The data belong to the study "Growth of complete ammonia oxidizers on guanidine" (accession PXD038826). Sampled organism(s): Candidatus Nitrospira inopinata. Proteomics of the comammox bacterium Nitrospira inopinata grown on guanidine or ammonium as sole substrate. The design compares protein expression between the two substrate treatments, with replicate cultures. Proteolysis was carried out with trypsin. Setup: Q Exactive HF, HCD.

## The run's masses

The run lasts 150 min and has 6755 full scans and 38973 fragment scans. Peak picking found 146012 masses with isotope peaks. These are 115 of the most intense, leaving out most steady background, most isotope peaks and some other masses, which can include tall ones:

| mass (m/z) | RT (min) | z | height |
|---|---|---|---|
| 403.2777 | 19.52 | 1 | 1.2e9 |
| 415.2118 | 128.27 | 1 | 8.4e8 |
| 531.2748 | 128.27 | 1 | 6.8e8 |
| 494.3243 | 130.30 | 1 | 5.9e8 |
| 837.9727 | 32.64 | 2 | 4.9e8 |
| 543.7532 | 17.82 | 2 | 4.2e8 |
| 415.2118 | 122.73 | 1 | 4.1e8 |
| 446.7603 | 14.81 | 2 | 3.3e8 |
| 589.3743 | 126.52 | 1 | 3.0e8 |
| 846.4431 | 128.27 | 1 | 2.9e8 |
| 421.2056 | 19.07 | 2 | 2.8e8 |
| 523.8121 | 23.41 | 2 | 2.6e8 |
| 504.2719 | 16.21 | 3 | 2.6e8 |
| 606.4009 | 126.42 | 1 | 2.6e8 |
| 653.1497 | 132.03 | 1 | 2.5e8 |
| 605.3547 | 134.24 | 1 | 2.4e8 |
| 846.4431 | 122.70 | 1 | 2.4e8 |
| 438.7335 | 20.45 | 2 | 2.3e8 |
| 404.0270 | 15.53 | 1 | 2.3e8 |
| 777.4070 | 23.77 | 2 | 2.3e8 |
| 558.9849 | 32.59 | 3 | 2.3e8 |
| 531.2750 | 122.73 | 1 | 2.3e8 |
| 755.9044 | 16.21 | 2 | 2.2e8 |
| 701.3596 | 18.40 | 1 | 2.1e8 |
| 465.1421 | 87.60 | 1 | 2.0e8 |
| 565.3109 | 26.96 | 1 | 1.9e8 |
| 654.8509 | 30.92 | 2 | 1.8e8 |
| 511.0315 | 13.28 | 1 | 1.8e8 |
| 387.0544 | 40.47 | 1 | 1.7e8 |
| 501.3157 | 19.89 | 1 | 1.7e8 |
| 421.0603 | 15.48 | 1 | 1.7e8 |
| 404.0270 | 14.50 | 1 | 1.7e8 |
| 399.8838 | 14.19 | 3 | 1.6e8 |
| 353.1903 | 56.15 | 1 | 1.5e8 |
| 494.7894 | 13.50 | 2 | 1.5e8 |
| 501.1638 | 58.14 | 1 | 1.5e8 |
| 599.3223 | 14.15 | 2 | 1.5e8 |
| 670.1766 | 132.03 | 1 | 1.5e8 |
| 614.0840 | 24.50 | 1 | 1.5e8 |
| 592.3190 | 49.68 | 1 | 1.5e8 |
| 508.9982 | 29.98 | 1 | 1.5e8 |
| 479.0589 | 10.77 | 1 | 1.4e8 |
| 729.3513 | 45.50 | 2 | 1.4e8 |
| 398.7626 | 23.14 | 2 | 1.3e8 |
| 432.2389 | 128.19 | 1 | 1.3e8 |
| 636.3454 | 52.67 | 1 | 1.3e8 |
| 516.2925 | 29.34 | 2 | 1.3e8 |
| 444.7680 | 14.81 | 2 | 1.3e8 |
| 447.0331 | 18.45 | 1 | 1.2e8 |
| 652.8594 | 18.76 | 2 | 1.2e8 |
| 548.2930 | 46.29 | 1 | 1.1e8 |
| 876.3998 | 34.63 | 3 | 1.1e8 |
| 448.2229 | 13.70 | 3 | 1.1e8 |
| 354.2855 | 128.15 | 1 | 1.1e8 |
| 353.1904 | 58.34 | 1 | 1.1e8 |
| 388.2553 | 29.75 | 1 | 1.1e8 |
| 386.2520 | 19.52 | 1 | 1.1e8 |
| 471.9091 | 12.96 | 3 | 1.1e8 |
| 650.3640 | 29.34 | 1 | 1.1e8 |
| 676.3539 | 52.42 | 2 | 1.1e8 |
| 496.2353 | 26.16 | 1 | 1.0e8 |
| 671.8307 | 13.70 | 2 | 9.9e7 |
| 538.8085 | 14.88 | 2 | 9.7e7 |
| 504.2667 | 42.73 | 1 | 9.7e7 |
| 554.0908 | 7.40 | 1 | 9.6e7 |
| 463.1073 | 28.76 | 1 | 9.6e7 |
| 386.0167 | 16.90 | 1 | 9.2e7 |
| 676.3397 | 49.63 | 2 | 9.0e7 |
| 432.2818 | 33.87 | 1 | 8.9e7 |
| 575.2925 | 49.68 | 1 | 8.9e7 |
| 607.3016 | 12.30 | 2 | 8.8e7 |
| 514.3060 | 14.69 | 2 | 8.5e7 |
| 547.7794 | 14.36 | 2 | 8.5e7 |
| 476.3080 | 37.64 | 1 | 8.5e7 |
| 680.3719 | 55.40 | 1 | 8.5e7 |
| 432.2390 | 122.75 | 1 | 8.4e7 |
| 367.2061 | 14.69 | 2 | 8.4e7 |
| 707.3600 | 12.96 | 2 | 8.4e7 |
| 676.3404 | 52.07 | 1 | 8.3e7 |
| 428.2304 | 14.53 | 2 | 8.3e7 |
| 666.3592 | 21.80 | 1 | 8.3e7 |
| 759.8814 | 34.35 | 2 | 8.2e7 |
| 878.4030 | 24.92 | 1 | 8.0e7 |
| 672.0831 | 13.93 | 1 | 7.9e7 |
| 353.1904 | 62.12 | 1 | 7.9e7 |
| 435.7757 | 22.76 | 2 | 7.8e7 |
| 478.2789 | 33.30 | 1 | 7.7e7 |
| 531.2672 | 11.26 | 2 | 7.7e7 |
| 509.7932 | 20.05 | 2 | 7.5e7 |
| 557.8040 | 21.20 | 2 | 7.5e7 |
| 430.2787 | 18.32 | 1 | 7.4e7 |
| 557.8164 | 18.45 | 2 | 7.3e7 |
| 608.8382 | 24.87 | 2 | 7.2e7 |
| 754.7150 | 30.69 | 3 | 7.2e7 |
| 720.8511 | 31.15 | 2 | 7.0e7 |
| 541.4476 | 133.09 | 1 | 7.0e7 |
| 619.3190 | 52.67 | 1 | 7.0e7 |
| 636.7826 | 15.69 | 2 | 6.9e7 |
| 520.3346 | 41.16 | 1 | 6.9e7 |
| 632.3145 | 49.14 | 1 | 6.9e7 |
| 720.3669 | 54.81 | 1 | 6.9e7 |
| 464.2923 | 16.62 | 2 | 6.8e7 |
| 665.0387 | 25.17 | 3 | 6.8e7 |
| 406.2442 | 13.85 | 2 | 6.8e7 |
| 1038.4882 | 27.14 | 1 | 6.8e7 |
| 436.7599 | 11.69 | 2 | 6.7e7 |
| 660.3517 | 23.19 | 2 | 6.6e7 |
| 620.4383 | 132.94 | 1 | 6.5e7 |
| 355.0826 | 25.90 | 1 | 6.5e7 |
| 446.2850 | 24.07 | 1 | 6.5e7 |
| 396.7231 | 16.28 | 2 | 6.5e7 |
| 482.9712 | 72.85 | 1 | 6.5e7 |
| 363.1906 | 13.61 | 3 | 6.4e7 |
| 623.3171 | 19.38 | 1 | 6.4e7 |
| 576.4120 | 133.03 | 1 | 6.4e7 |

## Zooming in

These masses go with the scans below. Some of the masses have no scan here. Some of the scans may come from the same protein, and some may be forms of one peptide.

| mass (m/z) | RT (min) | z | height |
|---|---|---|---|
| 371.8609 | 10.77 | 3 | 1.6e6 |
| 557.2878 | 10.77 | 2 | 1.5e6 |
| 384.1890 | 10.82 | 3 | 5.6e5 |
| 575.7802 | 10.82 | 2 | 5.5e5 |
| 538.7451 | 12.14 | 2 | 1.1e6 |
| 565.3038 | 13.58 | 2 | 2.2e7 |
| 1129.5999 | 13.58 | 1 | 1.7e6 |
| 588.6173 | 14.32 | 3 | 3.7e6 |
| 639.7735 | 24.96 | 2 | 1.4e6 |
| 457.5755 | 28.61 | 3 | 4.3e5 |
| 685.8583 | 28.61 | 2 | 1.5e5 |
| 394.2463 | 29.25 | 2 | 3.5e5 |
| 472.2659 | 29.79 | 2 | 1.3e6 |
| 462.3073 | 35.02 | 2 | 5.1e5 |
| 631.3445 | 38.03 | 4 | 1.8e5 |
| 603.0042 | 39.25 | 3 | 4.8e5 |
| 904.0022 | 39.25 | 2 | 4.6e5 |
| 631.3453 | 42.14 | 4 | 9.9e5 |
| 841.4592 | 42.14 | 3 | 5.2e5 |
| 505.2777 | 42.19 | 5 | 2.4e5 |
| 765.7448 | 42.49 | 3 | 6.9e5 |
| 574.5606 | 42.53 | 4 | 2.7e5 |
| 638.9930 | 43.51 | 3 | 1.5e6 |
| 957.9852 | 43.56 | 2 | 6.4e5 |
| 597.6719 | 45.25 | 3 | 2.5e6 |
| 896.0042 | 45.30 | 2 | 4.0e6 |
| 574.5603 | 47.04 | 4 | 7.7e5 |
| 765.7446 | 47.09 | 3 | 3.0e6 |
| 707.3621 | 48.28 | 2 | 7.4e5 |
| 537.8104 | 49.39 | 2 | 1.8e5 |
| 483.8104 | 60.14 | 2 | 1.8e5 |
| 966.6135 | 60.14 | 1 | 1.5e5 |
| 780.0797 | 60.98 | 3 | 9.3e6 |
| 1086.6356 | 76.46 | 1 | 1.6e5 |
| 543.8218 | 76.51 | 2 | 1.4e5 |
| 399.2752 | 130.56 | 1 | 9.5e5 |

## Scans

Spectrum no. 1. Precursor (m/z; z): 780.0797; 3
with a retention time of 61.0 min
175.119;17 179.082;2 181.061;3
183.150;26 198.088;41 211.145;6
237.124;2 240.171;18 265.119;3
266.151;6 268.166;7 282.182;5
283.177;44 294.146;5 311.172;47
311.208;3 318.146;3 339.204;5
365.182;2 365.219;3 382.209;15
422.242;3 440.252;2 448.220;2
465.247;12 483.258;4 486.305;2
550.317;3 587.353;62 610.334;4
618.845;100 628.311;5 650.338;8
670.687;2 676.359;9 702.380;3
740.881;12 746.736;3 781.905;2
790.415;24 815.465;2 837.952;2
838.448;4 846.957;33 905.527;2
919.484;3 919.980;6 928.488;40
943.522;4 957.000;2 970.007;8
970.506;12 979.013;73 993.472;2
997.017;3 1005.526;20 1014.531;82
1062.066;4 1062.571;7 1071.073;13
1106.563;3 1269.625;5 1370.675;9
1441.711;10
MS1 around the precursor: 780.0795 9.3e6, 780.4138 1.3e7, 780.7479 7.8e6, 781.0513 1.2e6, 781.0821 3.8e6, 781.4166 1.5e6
Candidate peptides:
- (carb)-GPIATYLVEDHRQLDGLLER, leaning, 80%
- something else, doubtful, 20%
Matched peaks: {"618.845": "y10++", "1014.531": "y17++", "979.013": "y16++", "587.353": "y5", "311.172": "b3", "283.177": "a3", "198.088": "b2", "928.488": "y15++", "846.957": "y14++", "183.150": "internal-PI-CO", "790.415": "y13++", "1005.526": "y17-H2O++", "175.119": "y1", "382.209": "b4", "1071.073": "y18++", "970.506": "y16-NH3++", "740.881": "y12++", "465.247": "b5-H2O", "676.359": "y11++", "970.007": "y16-H2O++", "1062.571": "y18-H2O++ M+1", "211.145": "internal-PI", "919.980": "y15-NH3++", "282.182": "internal-PIA", "628.311": "b6-H2O", "943.522": "y8", "1062.066": "y18-H2O++", "610.334": "y10-NH3++", "838.448": "y14-NH3++", "483.258": "b5", "919.484": "y15-H2O++", "702.380": "y6", "746.736": "y19+++", "550.317": "y9++", "265.119": "internal-TY", "837.952": "y14-H2O++", "781.905": "y13-NH3++", "237.124": "internal-TY-CO", "815.465": "y7"}

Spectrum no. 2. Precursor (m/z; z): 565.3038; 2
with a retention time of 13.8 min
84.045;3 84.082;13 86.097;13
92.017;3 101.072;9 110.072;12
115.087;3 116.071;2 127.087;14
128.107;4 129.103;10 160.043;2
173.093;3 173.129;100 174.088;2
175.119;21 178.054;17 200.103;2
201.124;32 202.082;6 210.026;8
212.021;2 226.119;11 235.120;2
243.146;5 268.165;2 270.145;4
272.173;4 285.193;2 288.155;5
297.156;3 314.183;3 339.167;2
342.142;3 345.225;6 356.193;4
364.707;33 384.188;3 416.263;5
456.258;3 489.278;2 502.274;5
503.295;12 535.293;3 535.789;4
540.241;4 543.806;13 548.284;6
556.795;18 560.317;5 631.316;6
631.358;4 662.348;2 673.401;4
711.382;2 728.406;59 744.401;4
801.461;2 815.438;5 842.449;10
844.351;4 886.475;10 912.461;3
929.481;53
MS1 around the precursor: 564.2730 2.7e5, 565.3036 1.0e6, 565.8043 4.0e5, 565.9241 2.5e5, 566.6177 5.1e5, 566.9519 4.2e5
Candidate peptides:
- TVSNPQSAGLR, confident, 99%
Matched peaks: {"173.129": "a2", "728.406": "y7", "929.481": "y9", "364.707": "y7++", "201.124": "b2", "175.119": "y1", "556.795": "precursor-NH3++", "86.097": "Imm-L/I", "503.295": "y5", "226.119": "internal-PQ", "842.449": "y8", "101.072": "Imm-Q", "202.082": "internal-SN", "345.225": "y3", "288.155": "b3", "243.146": "y5-H2O++", "416.263": "y4", "270.145": "b3-H2O", "631.358": "y6", "356.193": "y7-NH3++", "84.045": "Imm-Q-NH3", "384.188": "b4-H2O", "912.461": "y9-NH3", "711.382": "y7-NH3", "174.088": "internal-SN-CO"}

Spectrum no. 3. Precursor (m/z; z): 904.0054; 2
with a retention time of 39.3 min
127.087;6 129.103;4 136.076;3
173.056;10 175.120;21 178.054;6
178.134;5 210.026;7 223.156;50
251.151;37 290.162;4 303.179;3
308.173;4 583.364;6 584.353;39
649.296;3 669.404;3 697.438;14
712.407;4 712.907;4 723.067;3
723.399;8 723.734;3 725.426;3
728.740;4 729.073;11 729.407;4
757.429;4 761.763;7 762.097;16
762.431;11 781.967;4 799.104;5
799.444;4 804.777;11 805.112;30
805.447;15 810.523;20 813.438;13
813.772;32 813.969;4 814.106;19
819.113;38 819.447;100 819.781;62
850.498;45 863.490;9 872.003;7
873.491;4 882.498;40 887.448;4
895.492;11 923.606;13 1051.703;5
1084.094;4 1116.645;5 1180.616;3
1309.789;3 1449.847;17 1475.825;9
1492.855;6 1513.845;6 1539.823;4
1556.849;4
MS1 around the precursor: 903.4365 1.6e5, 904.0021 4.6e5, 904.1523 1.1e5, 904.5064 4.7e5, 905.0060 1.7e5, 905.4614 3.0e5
Candidate peptides: none found

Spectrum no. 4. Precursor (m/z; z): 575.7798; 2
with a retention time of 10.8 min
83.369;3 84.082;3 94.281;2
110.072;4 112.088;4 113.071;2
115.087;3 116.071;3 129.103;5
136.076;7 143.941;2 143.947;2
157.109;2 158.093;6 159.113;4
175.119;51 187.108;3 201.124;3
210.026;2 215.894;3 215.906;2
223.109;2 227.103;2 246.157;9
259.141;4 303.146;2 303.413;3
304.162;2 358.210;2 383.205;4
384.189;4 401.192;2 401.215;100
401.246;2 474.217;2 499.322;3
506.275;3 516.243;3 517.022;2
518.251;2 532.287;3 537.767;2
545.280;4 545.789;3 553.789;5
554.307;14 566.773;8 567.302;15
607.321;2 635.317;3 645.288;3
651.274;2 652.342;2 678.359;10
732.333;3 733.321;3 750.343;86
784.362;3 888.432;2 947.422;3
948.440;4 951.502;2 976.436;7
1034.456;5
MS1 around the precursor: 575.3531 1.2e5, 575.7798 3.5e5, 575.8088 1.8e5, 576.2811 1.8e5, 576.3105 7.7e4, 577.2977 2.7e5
Candidate peptides:
- VSYREDPER, confident, 99%
Matched peaks: {"401.215": "y3", "750.343": "b6", "175.119": "y1", "566.773": "precursor-H2O++", "976.436": "b8", "136.076": "Imm-Y", "158.093": "y1-NH3", "1034.456": "y8-NH3", "384.189": "y3-NH3", "159.113": "a2", "383.205": "y3-H2O", "948.440": "a8", "112.088": "Imm-R-NH3", "784.362": "y6-NH3", "187.108": "b2", "516.243": "y4", "506.275": "b4", "732.333": "b6-H2O", "947.422": "y7-NH3", "635.317": "b5", "645.288": "y5", "733.321": "b6-NH3", "474.217": "y7-NH3++", "157.109": "y1-H2O", "227.103": "internal-PE", "607.321": "a5", "304.162": "y2"}

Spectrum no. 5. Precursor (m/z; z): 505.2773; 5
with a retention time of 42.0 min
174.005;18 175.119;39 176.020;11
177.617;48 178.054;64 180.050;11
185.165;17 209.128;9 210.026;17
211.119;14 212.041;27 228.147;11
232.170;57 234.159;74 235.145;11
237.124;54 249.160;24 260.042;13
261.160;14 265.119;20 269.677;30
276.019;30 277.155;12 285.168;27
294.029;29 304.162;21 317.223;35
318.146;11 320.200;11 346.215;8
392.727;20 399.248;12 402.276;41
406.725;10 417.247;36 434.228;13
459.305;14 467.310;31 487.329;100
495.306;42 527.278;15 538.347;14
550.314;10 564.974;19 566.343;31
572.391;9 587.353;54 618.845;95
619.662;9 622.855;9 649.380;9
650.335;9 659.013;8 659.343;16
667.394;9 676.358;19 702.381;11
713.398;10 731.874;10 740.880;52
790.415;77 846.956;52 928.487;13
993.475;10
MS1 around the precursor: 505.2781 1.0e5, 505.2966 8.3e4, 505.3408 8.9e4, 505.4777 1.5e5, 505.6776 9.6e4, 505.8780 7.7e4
Candidate peptides:
- ARGPIATYLVEDHRQLDGLLER, confident, 99%
Matched peaks: {"618.845": "y10++", "790.415": "b14++", "237.124": "internal-TY-CO", "587.353": "y5", "740.880": "y12++", "846.956": "y14++", "495.306": "b5", "175.119": "y1", "417.247": "y3", "566.343": "b6", "467.310": "a5", "285.168": "b3", "249.160": "internal-YL-CO", "304.162": "y2", "265.119": "internal-TY", "676.358": "y11++", "564.974": "y14+++", "527.278": "b14+++", "211.119": "b2-NH3", "538.347": "a6", "928.487": "y15++", "277.155": "internal-YL", "228.147": "b2", "702.381": "y6", "731.874": "y12-H2O++", "406.725": "b8-H2O++", "550.314": "y9++", "649.380": "b7-H2O", "667.394": "b7", "209.128": "y3++"}

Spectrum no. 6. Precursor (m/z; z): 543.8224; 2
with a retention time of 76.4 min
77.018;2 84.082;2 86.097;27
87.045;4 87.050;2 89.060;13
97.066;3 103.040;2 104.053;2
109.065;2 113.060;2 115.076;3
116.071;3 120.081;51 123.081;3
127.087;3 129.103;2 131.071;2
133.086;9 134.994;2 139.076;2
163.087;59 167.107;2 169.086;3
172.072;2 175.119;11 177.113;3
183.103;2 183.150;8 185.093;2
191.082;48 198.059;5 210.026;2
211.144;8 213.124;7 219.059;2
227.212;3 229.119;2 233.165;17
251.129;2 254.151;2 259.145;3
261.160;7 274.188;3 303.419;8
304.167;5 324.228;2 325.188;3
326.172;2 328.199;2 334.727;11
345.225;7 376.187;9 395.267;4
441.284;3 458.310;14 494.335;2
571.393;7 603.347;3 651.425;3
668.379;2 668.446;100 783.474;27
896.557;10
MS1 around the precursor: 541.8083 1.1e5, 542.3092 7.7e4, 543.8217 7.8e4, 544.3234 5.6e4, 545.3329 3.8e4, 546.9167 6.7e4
Candidate peptides:
- (carb)-FLDPILAVR, fairly confident, 90%
Matched peaks: {"668.446": "y6", "163.087": "a1", "120.081": "Imm-F", "191.082": "b1", "783.474": "y7", "86.097": "Imm-L/I", "458.310": "y4", "334.727": "y6++", "175.119": "y1", "896.557": "y8", "211.144": "internal-PI", "183.150": "internal-PI-CO", "345.225": "y3", "571.393": "y5", "304.167": "b2", "395.267": "internal-PILA", "274.188": "y2", "651.425": "y6-NH3", "441.284": "y4-NH3", "328.199": "y3-NH3", "324.228": "internal-PIL", "326.172": "internal-LDP", "229.119": "internal-LD", "494.335": "internal-PILAV"}

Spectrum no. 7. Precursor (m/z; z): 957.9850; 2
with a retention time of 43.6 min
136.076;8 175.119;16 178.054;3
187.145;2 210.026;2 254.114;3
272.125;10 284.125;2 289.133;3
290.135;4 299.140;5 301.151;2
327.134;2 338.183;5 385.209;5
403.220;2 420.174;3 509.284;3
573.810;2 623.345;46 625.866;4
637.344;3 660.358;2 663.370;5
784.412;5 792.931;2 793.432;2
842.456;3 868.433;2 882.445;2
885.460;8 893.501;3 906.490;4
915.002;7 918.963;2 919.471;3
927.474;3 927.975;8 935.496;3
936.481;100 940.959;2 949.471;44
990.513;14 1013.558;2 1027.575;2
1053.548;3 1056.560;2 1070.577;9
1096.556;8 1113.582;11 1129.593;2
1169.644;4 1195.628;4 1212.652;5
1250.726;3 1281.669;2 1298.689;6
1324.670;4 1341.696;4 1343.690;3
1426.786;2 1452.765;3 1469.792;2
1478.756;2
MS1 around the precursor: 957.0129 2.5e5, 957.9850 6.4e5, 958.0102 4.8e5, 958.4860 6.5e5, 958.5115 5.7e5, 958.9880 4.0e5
Candidate peptides:
- YYGK(carb)DVRPTEILMMR, tentative, 50%
- (carb)-YYGKDVRPTEILMMR, doubtful, 35%
- something else, doubtful, 15%
Matched peaks (top candidate): {"623.345": "y10++", "949.471": "precursor-NH3++", "175.119": "y1", "990.513": "y8", "136.076": "Imm-Y", "299.140": "a2", "663.370": "y5", "289.133": "y2-NH3", "1343.690": "y11-NH3", "420.174": "y3-NH3", "327.134": "b2", "573.810": "y9++", "1478.756": "b12", "1129.593": "y9-NH3"}

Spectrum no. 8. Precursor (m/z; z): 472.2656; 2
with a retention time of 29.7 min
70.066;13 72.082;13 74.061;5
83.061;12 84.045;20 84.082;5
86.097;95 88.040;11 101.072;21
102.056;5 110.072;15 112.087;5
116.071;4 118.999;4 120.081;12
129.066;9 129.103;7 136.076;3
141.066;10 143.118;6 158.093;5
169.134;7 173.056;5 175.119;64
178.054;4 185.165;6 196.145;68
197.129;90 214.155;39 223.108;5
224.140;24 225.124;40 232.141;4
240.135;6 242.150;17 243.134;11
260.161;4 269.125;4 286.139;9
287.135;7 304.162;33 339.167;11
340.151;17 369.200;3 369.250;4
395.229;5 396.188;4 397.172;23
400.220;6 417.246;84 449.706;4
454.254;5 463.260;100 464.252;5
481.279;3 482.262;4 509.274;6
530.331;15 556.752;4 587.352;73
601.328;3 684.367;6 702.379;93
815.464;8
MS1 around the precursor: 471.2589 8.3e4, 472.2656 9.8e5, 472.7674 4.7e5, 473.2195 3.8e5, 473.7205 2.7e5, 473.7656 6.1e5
Relative to scan 5, this peptide measures about 1578.83 Da lighter. Recurring here: scan 5's y1, y2, y3, y5 and y6.
Candidate peptides:
- QLDGLLER, confident, 99%
Matched peaks: {"463.260": "precursor-H2O++", "86.097": "Imm-L/I", "702.379": "y6", "417.246": "y3", "587.352": "y5", "175.119": "y1", "225.124": "b2-NH3", "214.155": "a2", "304.162": "y2", "224.140": "b2-H2O", "397.172": "b4-NH3", "101.072": "a1", "84.045": "Imm-E-H2O", "242.150": "b2", "340.151": "b3-NH3", "530.331": "y4", "339.167": "b3-H2O", "88.040": "Imm-D", "243.134": "internal-LE", "286.139": "internal-LDG", "815.464": "y7", "287.135": "y2-NH3", "684.367": "y6-H2O", "509.274": "b5-H2O", "400.220": "y3-NH3", "102.056": "Imm-E", "158.093": "y1-NH3", "173.056": "internal-DG", "112.087": "Imm-R-NH3", "396.188": "b4-H2O"}

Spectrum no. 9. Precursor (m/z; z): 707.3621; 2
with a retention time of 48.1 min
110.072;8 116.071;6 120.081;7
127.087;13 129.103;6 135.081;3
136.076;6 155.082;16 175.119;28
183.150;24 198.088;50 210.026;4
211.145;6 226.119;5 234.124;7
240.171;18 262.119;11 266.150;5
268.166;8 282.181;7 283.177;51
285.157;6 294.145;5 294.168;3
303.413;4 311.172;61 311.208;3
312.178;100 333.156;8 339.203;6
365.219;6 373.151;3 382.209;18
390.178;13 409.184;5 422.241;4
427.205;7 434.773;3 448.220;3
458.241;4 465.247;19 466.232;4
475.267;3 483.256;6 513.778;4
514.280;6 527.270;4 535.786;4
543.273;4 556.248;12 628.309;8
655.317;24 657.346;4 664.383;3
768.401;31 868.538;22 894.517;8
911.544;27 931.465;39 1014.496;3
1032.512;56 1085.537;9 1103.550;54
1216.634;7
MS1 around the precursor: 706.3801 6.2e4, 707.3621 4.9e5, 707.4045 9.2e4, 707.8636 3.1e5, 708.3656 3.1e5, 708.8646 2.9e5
Candidate peptides:
- (carb)-GPIATYLVEDHR, fairly confident, 85%
- something else, doubtful, 15%
Matched peaks: {"312.178": "y2", "311.172": "b3", "1032.512": "y8", "1103.550": "y9", "283.177": "a3", "198.088": "b2", "931.465": "y7", "768.401": "y6", "175.119": "y1", "183.150": "internal-PI-CO", "655.317": "y5", "465.247": "b5-H2O", "382.209": "b4", "556.248": "y4", "1085.537": "y9-H2O", "628.309": "b6-H2O", "110.072": "Imm-H", "282.181": "internal-PIA", "1216.634": "y10", "427.205": "y3", "211.145": "internal-PI", "136.076": "Imm-Y", "483.256": "b5", "466.232": "y7++", "657.346": "y11++", "543.273": "y9-H2O++", "1014.496": "y8-H2O", "294.168": "y2-H2O"}

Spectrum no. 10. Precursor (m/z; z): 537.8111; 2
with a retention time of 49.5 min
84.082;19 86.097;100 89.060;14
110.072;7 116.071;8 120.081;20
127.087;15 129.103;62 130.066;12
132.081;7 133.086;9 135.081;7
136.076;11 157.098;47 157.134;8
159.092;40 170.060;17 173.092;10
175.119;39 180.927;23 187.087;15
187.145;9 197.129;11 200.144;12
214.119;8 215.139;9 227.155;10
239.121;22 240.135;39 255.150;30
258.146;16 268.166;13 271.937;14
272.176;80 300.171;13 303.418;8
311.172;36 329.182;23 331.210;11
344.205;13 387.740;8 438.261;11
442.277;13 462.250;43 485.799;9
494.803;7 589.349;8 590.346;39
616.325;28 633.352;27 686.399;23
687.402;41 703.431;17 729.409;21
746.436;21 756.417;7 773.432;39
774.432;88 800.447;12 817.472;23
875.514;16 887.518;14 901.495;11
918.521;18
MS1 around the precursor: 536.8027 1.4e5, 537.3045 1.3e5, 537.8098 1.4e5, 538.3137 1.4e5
Candidate peptides:
- (carb)-LTAMRALGAK, fairly confident, 90%
Matched peaks: {"86.097": "Imm-L/I", "129.103": "a1", "157.098": "b1", "240.135": "b2-H2O", "311.172": "b3-H2O", "616.325": "b5", "817.472": "y8", "329.182": "b3", "729.409": "y7-NH3", "746.436": "y7", "84.082": "Imm-K-NH3", "918.521": "y9", "258.146": "b2", "800.447": "b7", "901.495": "y9-NH3"}

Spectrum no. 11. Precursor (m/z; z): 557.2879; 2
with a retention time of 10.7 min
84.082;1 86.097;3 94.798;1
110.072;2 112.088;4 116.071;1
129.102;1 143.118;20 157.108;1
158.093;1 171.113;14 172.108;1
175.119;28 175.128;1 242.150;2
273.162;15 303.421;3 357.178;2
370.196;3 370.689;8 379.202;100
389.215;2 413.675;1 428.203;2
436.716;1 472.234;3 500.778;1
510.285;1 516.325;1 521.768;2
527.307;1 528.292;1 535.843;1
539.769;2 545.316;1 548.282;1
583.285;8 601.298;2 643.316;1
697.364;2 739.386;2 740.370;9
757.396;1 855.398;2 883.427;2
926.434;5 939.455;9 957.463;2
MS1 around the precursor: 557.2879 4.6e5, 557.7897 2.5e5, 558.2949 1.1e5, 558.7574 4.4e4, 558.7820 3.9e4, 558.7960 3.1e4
Candidate peptides:
- AVADPDRVDR, confident, 99%
Matched peaks: {"379.202": "y6++", "175.119": "y1", "143.118": "a2", "171.113": "b2", "740.370": "y6-NH3", "939.455": "b9", "583.285": "internal-PDRVD", "370.689": "y6-NH3++", "926.434": "y8-NH3", "112.088": "Imm-R-NH3", "370.196": "y6-H2O++", "472.234": "y8++", "855.398": "y7-NH3", "357.178": "b4", "521.768": "y9++", "242.150": "b3", "389.215": "y3", "428.203": "y7-NH3++", "739.386": "y6-H2O", "527.307": "y4-H2O", "757.396": "y6", "158.093": "y1-NH3", "157.108": "y1-H2O", "528.292": "y4-NH3", "643.316": "y5-NH3", "548.282": "precursor-H2O++", "436.716": "y7++", "545.316": "y4"}

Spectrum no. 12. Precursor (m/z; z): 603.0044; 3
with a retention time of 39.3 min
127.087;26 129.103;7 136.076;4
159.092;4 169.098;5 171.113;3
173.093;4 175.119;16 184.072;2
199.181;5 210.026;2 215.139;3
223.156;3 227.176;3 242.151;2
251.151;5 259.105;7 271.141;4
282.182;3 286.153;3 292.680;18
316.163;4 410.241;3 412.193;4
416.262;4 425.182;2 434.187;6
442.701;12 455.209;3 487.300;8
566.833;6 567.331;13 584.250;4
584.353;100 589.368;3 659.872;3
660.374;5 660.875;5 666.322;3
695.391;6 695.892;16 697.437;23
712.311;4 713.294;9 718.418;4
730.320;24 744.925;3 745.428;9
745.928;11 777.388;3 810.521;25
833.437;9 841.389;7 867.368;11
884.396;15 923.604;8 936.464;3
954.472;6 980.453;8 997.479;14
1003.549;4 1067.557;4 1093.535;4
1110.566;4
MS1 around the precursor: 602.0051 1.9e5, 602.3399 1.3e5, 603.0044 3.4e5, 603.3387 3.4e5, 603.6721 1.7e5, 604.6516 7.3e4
Candidate peptides:
- HIGM(ox)EEK(carb)ILLPAIQR, fairly confident, 90%
Matched peaks: {"584.353": "y5", "810.521": "y7", "697.437": "y6", "292.680": "y5++", "175.119": "y1", "884.396": "b7", "997.479": "b8", "567.331": "y5-NH3", "442.701": "b7++", "867.368": "b7-NH3", "713.294": "b6", "980.453": "b8-NH3", "487.300": "y4", "923.604": "y8", "434.187": "b7-NH3++", "199.181": "internal-IL-CO", "169.098": "internal-PA", "251.151": "b2", "584.250": "b5", "416.262": "y3", "1110.566": "b9", "1093.535": "b9-NH3", "223.156": "a2", "227.176": "internal-IL", "286.153": "y2-NH3", "455.209": "b4", "171.113": "internal-IG", "410.241": "internal-PAIQ", "282.182": "internal-LPA", "242.151": "internal-IQ"}

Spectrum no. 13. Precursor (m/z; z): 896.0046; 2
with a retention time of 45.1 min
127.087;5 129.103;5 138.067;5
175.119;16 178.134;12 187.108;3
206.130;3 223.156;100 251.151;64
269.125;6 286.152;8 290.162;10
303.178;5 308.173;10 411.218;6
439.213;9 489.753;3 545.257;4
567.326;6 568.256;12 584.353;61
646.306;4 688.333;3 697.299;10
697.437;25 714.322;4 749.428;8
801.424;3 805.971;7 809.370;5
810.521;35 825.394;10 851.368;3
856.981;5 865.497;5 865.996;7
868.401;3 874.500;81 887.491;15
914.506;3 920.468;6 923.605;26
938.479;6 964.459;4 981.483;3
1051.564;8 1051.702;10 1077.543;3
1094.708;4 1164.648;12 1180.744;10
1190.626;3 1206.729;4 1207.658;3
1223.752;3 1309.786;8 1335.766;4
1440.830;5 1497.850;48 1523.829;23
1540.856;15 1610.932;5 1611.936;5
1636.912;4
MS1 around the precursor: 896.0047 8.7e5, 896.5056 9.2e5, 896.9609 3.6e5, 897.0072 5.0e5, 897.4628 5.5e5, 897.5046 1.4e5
Compared with scan 12, the neutral mass is about 16.00 Da lighter. Shared peaks include scan 12's b2, y1, y5, y6, y7 and y8. Moved by the same mass: scan 12's b4 to 439.213, b5 to 568.256, b6 to 697.299, b7 to 868.401, b8 to 981.483.
Candidate peptides:
- HIGMEEK(carb)ILLPAIQR, fairly confident, 90%
Matched peaks: {"223.156": "a2", "251.151": "b2", "584.353": "y5", "810.521": "y7", "923.605": "y8", "697.437": "y6", "1523.829": "y13-NH3", "175.119": "y1", "887.491": "precursor-NH3++", "1540.856": "y13", "568.256": "b5", "697.299": "b6", "308.173": "b3", "290.162": "b3-H2O", "439.213": "b4", "286.152": "y2-NH3", "567.326": "y5-NH3", "411.218": "a4", "303.178": "y2", "1094.708": "y9", "1206.729": "y10-NH3", "1335.766": "y11-NH3", "1636.912": "y14-NH3", "964.459": "b8-NH3", "1223.752": "y10", "851.368": "b7-NH3", "868.401": "b7", "1190.626": "b10-NH3", "1077.543": "b9-NH3", "1207.658": "b10", "981.483": "b8"}

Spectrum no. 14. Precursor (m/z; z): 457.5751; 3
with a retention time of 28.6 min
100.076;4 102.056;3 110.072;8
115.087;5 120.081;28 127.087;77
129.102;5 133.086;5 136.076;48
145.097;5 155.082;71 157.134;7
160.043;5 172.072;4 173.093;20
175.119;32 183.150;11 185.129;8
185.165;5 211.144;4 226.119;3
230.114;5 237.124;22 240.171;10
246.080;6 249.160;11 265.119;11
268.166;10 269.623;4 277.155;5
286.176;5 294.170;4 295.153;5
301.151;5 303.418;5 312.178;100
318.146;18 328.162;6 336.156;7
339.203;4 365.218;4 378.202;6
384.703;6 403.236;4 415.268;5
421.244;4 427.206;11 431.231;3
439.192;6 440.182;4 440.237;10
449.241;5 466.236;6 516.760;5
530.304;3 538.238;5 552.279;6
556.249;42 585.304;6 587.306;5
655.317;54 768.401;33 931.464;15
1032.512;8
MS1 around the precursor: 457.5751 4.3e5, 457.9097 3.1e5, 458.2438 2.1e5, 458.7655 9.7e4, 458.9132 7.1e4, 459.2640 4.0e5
Against scan 9, this peptide measures about 43.01 Da lighter. The peaks in common include scan 9's y2, y3, y4, y5, y6, y7, y7++ and y8. Moved by the same mass: that scan's b2 to 155.082, b3 to 268.166, b4 to 339.203.
Candidate peptides:
- GPIATYLVEDHR, confident, 99%
Matched peaks: {"312.178": "y2", "127.087": "a2", "155.082": "b2", "655.317": "y5", "136.076": "Imm-Y", "556.249": "y4", "768.401": "y6", "175.119": "y1", "237.124": "internal-TY-CO", "173.093": "internal-AT", "318.146": "internal-ATY-H2O", "931.464": "y7", "183.150": "internal-PI-CO", "265.119": "internal-TY", "249.160": "internal-YL-CO", "427.206": "y3", "240.171": "a3", "268.166": "b3", "185.129": "internal-IA", "1032.512": "y8", "110.072": "Imm-H", "336.156": "internal-ATY", "157.134": "internal-IA-CO", "384.703": "y6++", "378.202": "internal-TYL", "466.236": "y7++", "552.279": "y9++", "328.162": "y5++", "585.304": "b6-H2O", "286.176": "internal-IAT", "538.238": "y4-H2O", "277.155": "internal-YL", "516.760": "y8++", "295.153": "y2-NH3", "145.097": "internal-AT-CO", "449.241": "internal-IATY", "339.203": "b4", "294.170": "y2-H2O", "211.144": "internal-PI", "269.623": "y4-H2O++", "102.056": "Imm-E"}

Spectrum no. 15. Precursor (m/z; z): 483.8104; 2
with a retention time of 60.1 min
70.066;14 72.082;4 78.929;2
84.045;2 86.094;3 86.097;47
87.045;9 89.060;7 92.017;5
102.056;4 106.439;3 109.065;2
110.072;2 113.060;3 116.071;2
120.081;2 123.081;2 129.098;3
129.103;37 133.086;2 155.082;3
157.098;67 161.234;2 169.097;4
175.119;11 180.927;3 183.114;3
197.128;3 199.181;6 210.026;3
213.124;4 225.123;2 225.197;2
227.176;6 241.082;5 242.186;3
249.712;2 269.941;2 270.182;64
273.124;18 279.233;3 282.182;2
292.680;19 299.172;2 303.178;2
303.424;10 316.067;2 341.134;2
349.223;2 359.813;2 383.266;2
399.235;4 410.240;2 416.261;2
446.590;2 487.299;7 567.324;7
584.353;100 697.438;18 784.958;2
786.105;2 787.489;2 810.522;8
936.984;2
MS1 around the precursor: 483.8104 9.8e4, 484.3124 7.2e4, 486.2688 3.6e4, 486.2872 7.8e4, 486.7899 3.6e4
Compared with scan 13, the neutral mass is about 824.39 Da lighter. Recurring here: scan 13's y1, y2, y5, y6 and y7. Moved by the same mass: that scan's b8 to 157.098 (b1 here), b10 to 383.266 (b3 here).
Candidate peptides:
- (carb)-ILLPAIQR, fairly confident, 90%
Matched peaks: {"584.353": "y5", "157.098": "b1", "270.182": "b2", "86.097": "Imm-L/I", "129.103": "a1", "292.680": "y5++", "697.438": "y6", "70.066": "Imm-P", "175.119": "y1", "810.522": "y7", "567.324": "y5-NH3", "487.299": "y4", "227.176": "internal-LL", "199.181": "internal-LL-CO", "169.097": "internal-PA", "399.235": "y3-NH3", "242.186": "a2", "410.240": "internal-PAIQ", "349.223": "y6++", "282.182": "internal-LPA", "84.045": "Imm-Q-NH3", "416.261": "y3", "383.266": "b3", "303.178": "y2"}

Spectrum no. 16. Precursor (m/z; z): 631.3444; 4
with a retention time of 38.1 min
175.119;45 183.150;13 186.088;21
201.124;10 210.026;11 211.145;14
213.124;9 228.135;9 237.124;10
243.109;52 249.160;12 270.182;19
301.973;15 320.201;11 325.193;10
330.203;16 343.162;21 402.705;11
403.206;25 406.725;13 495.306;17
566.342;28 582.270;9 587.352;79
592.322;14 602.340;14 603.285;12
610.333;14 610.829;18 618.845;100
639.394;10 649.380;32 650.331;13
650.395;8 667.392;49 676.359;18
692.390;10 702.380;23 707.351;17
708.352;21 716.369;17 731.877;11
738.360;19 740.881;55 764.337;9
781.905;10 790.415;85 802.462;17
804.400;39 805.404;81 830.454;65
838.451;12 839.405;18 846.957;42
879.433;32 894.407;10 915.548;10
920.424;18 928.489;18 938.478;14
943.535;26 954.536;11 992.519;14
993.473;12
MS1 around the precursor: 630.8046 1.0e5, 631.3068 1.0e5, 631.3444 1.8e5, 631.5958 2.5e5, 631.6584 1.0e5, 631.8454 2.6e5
Same neutral mass as scan 5, at another charge, but 4 min earlier. Recurring here: that scan's y1, y5, y6, y10++, y11++, y12++, y14++ and y15++.
Candidate peptides:
- ARGPIATYLVEDHRQLDGLLER, confident, 99%
Matched peaks: {"618.845": "y10++", "790.415": "b14++", "587.352": "y5", "830.454": "b8", "740.881": "y12++", "667.392": "b7", "175.119": "y1", "846.957": "y14++", "649.380": "b7-H2O", "566.342": "b6", "943.535": "b9", "702.380": "y6", "928.489": "y15++", "676.359": "y11++", "802.462": "a8", "495.306": "b5", "211.145": "internal-PI", "610.333": "y10-NH3++", "183.150": "internal-PI-CO", "406.725": "b8-H2O++", "838.451": "y14-NH3++", "731.877": "y12-H2O++", "915.548": "a9", "781.905": "b14-NH3++", "639.394": "a7", "325.193": "b7-H2O++"}

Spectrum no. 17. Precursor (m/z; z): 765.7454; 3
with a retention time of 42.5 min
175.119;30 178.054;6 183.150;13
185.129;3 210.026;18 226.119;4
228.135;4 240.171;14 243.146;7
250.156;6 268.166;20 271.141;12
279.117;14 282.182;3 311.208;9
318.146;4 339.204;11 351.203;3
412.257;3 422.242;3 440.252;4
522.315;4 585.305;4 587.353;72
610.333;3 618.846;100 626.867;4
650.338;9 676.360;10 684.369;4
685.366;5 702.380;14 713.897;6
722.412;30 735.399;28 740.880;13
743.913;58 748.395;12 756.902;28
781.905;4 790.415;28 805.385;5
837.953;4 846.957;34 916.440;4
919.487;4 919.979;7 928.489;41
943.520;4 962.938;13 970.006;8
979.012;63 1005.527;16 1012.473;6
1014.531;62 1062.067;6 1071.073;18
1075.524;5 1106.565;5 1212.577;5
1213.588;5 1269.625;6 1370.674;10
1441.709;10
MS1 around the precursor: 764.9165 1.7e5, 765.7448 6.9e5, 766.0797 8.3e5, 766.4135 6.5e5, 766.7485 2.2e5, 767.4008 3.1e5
Compared with scan 16, the neutral mass is about 227.13 Da lighter. Shared peaks include scan 16's y1, y5, y6, y10++, y11++, y14++ and y15++. Shifted by that mass: that scan's b5 to 268.166 (b3 here), b6 to 339.204 (b4 here), b7 to 440.252 (b5 here).
Candidate peptides:
- GPIATYLVEDHRQLDGLLER, confident, 99%
Matched peaks: {"618.846": "y10++", "587.353": "y5", "979.012": "y16++", "1014.531": "y17++", "928.489": "y15++", "846.957": "y14++", "175.119": "y1", "790.415": "y13++", "268.166": "b3", "1071.073": "y18++", "1005.527": "y17-H2O++", "240.171": "a3", "702.380": "y6", "740.880": "b13++", "339.204": "b4", "676.360": "y11++", "311.208": "a4", "970.006": "y16-H2O++", "919.979": "y15-NH3++", "250.156": "b3-H2O", "1062.067": "y18-H2O++", "837.953": "y14-H2O++", "781.905": "y13-NH3++", "440.252": "b5", "585.305": "b6-H2O", "919.487": "y15-H2O++", "943.520": "y8", "684.369": "y6-H2O", "610.333": "y10-NH3++", "412.257": "a5", "185.129": "internal-IA", "282.182": "internal-PIA", "422.242": "b5-H2O"}

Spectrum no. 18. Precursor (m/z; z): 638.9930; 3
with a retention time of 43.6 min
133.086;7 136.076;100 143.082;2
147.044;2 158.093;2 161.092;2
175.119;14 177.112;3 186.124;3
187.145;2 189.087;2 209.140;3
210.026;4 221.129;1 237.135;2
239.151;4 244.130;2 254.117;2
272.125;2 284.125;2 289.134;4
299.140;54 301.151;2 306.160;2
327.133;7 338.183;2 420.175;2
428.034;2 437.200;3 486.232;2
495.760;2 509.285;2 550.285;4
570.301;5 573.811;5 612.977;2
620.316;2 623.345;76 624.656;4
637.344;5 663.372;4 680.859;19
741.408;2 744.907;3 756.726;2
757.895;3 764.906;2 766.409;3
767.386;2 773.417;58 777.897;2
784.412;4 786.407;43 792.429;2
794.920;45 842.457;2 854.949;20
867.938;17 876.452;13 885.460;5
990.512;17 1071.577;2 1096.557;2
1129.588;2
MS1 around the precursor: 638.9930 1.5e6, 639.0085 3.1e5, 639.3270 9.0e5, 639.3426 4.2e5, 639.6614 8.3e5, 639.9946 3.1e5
Candidate peptides:
- YYGK(carb)DVRPTEILMMR, fairly confident, 90%
Matched peaks: {"136.076": "Imm-Y", "623.345": "y10++", "299.140": "a2", "794.920": "y13++", "786.407": "y13-NH3++", "680.859": "y11++", "990.512": "y8", "867.938": "y14-NH3++", "175.119": "y1", "876.452": "y14++", "327.133": "b2", "573.811": "y9++", "663.372": "y5", "289.134": "y2-NH3", "550.285": "y4", "437.200": "y3", "766.409": "y12++", "757.895": "y12-NH3++", "158.093": "y1-NH3", "420.175": "y3-NH3", "1129.588": "y9-NH3", "495.760": "y8++", "306.160": "y2"}

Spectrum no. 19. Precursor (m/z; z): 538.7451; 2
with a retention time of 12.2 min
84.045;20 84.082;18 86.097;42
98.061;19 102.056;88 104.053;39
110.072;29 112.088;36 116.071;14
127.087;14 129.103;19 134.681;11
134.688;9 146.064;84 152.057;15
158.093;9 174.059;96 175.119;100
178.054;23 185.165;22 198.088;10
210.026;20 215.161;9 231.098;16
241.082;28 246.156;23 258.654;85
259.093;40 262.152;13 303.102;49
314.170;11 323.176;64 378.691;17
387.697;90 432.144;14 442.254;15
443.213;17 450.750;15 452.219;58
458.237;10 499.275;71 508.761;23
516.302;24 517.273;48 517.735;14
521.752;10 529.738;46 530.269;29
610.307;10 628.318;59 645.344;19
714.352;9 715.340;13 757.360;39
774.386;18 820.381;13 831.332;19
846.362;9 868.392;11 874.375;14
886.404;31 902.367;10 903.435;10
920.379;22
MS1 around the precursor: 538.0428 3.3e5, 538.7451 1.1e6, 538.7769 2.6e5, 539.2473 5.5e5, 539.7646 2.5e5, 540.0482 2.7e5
Candidate peptides:
- (ac)-MEEEGGRAR, confident, 99%
Matched peaks: {"175.119": "y1", "174.059": "b1", "387.697": "y7++", "102.056": "Imm-E", "258.654": "y5++", "146.064": "a1", "499.275": "y5-NH3", "323.176": "y6++", "628.318": "y6-NH3", "452.219": "y8++", "303.102": "b2", "529.738": "precursor-H2O++", "259.093": "internal-EE", "104.053": "Imm-M", "757.360": "y7-NH3", "112.088": "Imm-R-NH3", "886.404": "y8-NH3", "241.082": "internal-EE-H2O", "516.302": "y5", "246.156": "y2", "84.045": "Imm-E-H2O", "645.344": "y6", "831.332": "b7", "774.386": "y7", "378.691": "y7-H2O++", "443.213": "y8-H2O++", "231.098": "internal-EE-CO", "442.254": "y4-NH3", "874.375": "a8", "432.144": "b3", "314.170": "y6-H2O++", "903.435": "y8", "902.367": "b8", "158.093": "y1-NH3"}

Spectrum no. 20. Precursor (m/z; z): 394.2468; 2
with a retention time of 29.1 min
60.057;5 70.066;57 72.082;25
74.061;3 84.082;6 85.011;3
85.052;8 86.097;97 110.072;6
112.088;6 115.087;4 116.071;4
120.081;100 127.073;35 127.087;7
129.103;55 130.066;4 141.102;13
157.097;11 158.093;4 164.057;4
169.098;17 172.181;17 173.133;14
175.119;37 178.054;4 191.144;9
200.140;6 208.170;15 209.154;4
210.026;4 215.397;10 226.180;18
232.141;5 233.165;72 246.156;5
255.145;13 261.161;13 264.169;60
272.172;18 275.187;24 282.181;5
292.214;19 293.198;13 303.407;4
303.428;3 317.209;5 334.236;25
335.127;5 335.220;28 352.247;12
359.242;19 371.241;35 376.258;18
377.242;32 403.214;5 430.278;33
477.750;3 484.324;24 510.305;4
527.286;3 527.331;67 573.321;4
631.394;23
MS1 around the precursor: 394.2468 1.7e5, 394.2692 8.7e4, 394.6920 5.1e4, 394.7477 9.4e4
Candidate peptides:
- GVFIVPR, leaning, 80%
- something else, doubtful, 20%
Matched peaks: {"120.081": "Imm-F", "86.097": "Imm-L/I", "233.165": "internal-FI-CO", "70.066": "Imm-P", "129.103": "a2", "175.119": "y1", "371.241": "y3", "72.082": "Imm-V", "484.324": "y4", "631.394": "y5", "272.172": "y2", "255.145": "y2-NH3", "261.161": "internal-FI", "157.097": "b2", "112.088": "Imm-R-NH3", "158.093": "y1-NH3"}

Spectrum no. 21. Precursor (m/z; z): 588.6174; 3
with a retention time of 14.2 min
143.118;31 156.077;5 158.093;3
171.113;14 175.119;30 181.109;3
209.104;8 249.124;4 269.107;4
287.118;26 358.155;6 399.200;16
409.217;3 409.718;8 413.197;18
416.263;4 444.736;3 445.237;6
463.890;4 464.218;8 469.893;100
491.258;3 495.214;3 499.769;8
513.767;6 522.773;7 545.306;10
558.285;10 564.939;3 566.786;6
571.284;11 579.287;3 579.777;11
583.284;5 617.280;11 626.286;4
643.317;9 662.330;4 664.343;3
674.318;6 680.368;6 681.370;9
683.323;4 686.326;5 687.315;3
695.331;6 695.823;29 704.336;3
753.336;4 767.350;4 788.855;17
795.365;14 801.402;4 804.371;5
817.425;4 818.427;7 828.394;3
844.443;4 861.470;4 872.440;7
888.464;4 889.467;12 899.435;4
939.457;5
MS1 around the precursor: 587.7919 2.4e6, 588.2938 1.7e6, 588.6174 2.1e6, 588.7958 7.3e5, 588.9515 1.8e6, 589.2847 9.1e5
Against scan 11, the neutral mass is about 650.27 Da heavier. The peaks in common include that scan's b2, b9 and y1. Shifted by that mass, divided by the ion's charge: that scan's y6++ to 704.336 (y11++ here).
Candidate peptides:
- AVADPDRVDRESYDR, fairly confident, 90%
Matched peaks: {"143.118": "a2", "175.119": "y1", "695.823": "y11-NH3++", "413.197": "y6++", "788.855": "y13-NH3++", "171.113": "b2", "795.365": "b14++", "695.331": "y11-H2O++", "939.457": "b9", "583.284": "internal-PDRVD", "753.336": "y12-NH3++", "704.336": "y11++", "158.093": "y1-NH3", "564.939": "y14+++"}

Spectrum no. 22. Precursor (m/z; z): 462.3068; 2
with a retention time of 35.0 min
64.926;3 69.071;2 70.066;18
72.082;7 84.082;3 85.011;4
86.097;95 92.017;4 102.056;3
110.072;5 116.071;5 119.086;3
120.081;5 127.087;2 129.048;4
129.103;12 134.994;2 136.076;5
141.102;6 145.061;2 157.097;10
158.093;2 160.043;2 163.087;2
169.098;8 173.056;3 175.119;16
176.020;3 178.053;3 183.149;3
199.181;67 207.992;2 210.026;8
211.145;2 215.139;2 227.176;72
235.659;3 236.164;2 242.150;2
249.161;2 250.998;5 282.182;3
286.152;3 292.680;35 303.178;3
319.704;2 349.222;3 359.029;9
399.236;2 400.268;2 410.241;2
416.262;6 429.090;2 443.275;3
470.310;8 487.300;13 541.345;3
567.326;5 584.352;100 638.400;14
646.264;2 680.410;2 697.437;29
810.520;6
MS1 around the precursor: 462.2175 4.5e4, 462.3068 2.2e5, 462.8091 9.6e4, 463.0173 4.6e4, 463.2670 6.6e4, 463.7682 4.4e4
Against scan 15, this peptide measures about 43.01 Da lighter. The peaks in common include scan 15's y2, y3, y4, y5, y5++, y6, y6++ and y7. Moved by the same mass: that scan's b2 to 227.176.
Candidate peptides:
- ILLPAIQR, confident, 99%
Matched peaks: {"584.352": "y5", "86.097": "Imm-L/I", "227.176": "b2", "199.181": "a2", "292.680": "y5++", "697.437": "y6", "70.066": "Imm-P", "175.119": "y1", "487.300": "y4", "169.098": "internal-PA", "416.262": "y3", "810.520": "y7", "141.102": "internal-PA-CO", "567.326": "y5-NH3", "286.152": "y2-NH3", "349.222": "y6++", "282.182": "internal-LPA", "303.178": "y2", "183.149": "internal-LP-CO", "158.093": "y1-NH3", "242.150": "internal-IQ", "680.410": "y6-NH3", "399.236": "y3-NH3", "211.145": "internal-LP", "410.241": "internal-PAIQ"}

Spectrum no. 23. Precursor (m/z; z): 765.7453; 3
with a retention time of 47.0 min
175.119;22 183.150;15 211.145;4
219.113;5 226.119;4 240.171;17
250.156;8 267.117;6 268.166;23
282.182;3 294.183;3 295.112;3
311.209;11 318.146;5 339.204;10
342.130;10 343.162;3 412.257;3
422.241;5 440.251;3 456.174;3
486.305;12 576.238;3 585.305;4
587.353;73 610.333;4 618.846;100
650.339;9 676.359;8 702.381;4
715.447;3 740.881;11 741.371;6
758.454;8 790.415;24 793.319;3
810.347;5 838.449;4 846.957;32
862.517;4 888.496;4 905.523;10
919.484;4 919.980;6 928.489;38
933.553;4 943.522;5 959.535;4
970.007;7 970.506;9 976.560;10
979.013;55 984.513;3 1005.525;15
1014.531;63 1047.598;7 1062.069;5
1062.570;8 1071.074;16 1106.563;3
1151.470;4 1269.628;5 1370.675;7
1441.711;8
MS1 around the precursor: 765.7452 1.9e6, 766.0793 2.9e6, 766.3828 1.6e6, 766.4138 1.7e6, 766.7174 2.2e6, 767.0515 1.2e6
Same precursor as scan 17, but 5 min later. The peaks in common include scan 17's y10++, y11++, y13++, y14++, y15++, y16++, y17++ and y18++.
Candidate peptides:
- GPIATYLVEDHRQLDGLLER, confident, 99%
Matched peaks: {"618.846": "y10++", "587.353": "y5", "1014.531": "y17++", "979.013": "y16++", "928.489": "y15++", "846.957": "y14++", "790.415": "y13++", "268.166": "b3", "175.119": "y1", "240.171": "a3", "1071.074": "y18++", "1005.525": "y17-H2O++", "183.150": "internal-PI-CO", "740.881": "b13++", "311.209": "a4", "339.204": "b4", "970.506": "y16-NH3++", "250.156": "b3-H2O", "676.359": "y11++", "1062.570": "y18-NH3++", "970.007": "y16-H2O++", "919.980": "y15-NH3++", "1062.069": "y18-H2O++", "943.522": "y8", "422.241": "b5-H2O", "838.449": "y14-NH3++", "610.333": "y10-NH3++", "919.484": "y15-H2O++", "211.145": "internal-PI", "585.305": "b6-H2O", "702.381": "y6", "412.257": "a5", "440.251": "b5", "294.183": "y5++", "282.182": "internal-PIA"}

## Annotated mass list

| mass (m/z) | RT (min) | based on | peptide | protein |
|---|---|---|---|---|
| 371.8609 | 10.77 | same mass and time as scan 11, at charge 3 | AVADPDRVDR | Hemerythrin-like domain-containing protein (A0A0S4KLA6) |
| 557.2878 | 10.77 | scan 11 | AVADPDRVDR | Hemerythrin-like domain-containing protein (A0A0S4KLA6) |
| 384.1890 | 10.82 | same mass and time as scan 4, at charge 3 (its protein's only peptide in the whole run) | VSYREDPER | MscS Mechanosensitive ion channel (A0A0S4KQV5) (rests on one peptide) |
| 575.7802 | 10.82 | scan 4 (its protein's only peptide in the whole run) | VSYREDPER | MscS Mechanosensitive ion channel (A0A0S4KQV5) (rests on one peptide) |
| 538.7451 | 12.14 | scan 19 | (ac)-MEEEGGRAR | Hemerythrin-like domain-containing protein (A0A0S4KLA6) |
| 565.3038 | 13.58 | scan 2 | TVSNPQSAGLR | Ysc84 actin-binding domain-containing protein (A0A0S4KR67) |
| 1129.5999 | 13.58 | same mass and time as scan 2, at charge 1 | TVSNPQSAGLR | Ysc84 actin-binding domain-containing protein (A0A0S4KR67) |
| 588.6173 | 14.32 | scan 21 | AVADPDRVDRESYDR | Hemerythrin-like domain-containing protein (A0A0S4KLA6) |
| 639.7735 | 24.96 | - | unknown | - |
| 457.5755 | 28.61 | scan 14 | GPIATYLVEDHR | Hemerythrin-like domain-containing protein (A0A0S4KLA6) |
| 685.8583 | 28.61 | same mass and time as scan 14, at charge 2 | GPIATYLVEDHR | Hemerythrin-like domain-containing protein (A0A0S4KLA6) |
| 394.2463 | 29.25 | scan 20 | GVFIVPR (uncertain) | Ysc84 actin-binding domain-containing protein (A0A0S4KR67), if the peptide is right |
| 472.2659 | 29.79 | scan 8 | QLDGLLER | Hemerythrin-like domain-containing protein (A0A0S4KLA6) |
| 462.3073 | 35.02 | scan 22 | ILLPAIQR | Hemerythrin-like domain-containing protein (A0A0S4KLA6) |
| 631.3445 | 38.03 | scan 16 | ARGPIATYLVEDHRQLDGLLER | Hemerythrin-like domain-containing protein (A0A0S4KLA6) |
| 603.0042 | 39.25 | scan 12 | HIGM(ox)EEK(carb)ILLPAIQR | Hemerythrin-like domain-containing protein (A0A0S4KLA6) |
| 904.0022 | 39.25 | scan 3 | unknown | - |
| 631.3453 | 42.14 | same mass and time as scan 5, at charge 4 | ARGPIATYLVEDHRQLDGLLER | Hemerythrin-like domain-containing protein (A0A0S4KLA6) |
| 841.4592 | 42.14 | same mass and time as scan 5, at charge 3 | ARGPIATYLVEDHRQLDGLLER | Hemerythrin-like domain-containing protein (A0A0S4KLA6) |
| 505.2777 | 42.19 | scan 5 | ARGPIATYLVEDHRQLDGLLER | Hemerythrin-like domain-containing protein (A0A0S4KLA6) |
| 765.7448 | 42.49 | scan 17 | GPIATYLVEDHRQLDGLLER | Hemerythrin-like domain-containing protein (A0A0S4KLA6) |
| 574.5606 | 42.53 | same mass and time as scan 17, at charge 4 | GPIATYLVEDHRQLDGLLER | Hemerythrin-like domain-containing protein (A0A0S4KLA6) |
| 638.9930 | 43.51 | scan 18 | YYGK(carb)DVRPTEILMMR | Ysc84 actin-binding domain-containing protein (A0A0S4KR67) |
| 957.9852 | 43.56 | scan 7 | YYGK(carb)DVRPTEILMMR (site uncertain) | Ysc84 actin-binding domain-containing protein (A0A0S4KR67) |
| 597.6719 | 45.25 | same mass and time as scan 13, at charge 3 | HIGMEEK(carb)ILLPAIQR | Hemerythrin-like domain-containing protein (A0A0S4KLA6) |
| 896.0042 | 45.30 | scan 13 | HIGMEEK(carb)ILLPAIQR | Hemerythrin-like domain-containing protein (A0A0S4KLA6) |
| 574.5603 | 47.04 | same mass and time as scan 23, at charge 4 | GPIATYLVEDHRQLDGLLER | Hemerythrin-like domain-containing protein (A0A0S4KLA6) |
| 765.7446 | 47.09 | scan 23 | GPIATYLVEDHRQLDGLLER | Hemerythrin-like domain-containing protein (A0A0S4KLA6) |
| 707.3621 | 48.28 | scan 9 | (carb)-GPIATYLVEDHR | Hemerythrin-like domain-containing protein (A0A0S4KLA6) |
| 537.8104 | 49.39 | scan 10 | (carb)-LTAMRALGAK | Chromosome partitioning protein ParB (A0A0S4KTE9) |
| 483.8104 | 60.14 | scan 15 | (carb)-ILLPAIQR | Hemerythrin-like domain-containing protein (A0A0S4KLA6) |
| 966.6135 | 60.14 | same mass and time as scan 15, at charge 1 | (carb)-ILLPAIQR | Hemerythrin-like domain-containing protein (A0A0S4KLA6) |
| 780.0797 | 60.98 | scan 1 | (carb)-GPIATYLVEDHRQLDGLLER (uncertain) | Hemerythrin-like domain-containing protein (A0A0S4KLA6), if the peptide is right |
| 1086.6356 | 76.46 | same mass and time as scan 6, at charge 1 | (carb)-FLDPILAVR | Chromosome partitioning protein ParB (A0A0S4KTE9) |
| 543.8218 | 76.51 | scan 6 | (carb)-FLDPILAVR | Chromosome partitioning protein ParB (A0A0S4KTE9) |
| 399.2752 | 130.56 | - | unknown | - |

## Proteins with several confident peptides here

- Scans 2, 7 and 18: 2 peptides of Ysc84 actin-binding domain-containing protein (NITINOP_0833, A0A0S4KR67, Candidatus Nitrospira). These scans cover residues 198-223 of its 251 residues. Scan 20 may belong here too.
- Scans 5, 8, 9, 11, 12, 13, 14, 15, 16, 17, 19, 21, 22 and 23: 9 peptides of Hemerythrin-like domain-containing protein (NITINOP_0167, A0A0S4KLA6, Candidatus Nitrospira). These scans cover residues 1-44 and 52-66 of its 172 residues. Scan 1 may belong here too.
- Scans 6 and 10: 2 peptides of Chromosome partitioning protein ParB (NITINOP_1439, A0A0S4KTE9, Candidatus Nitrospira). These scans cover residues 106-114 and 133-142 of its 332 residues.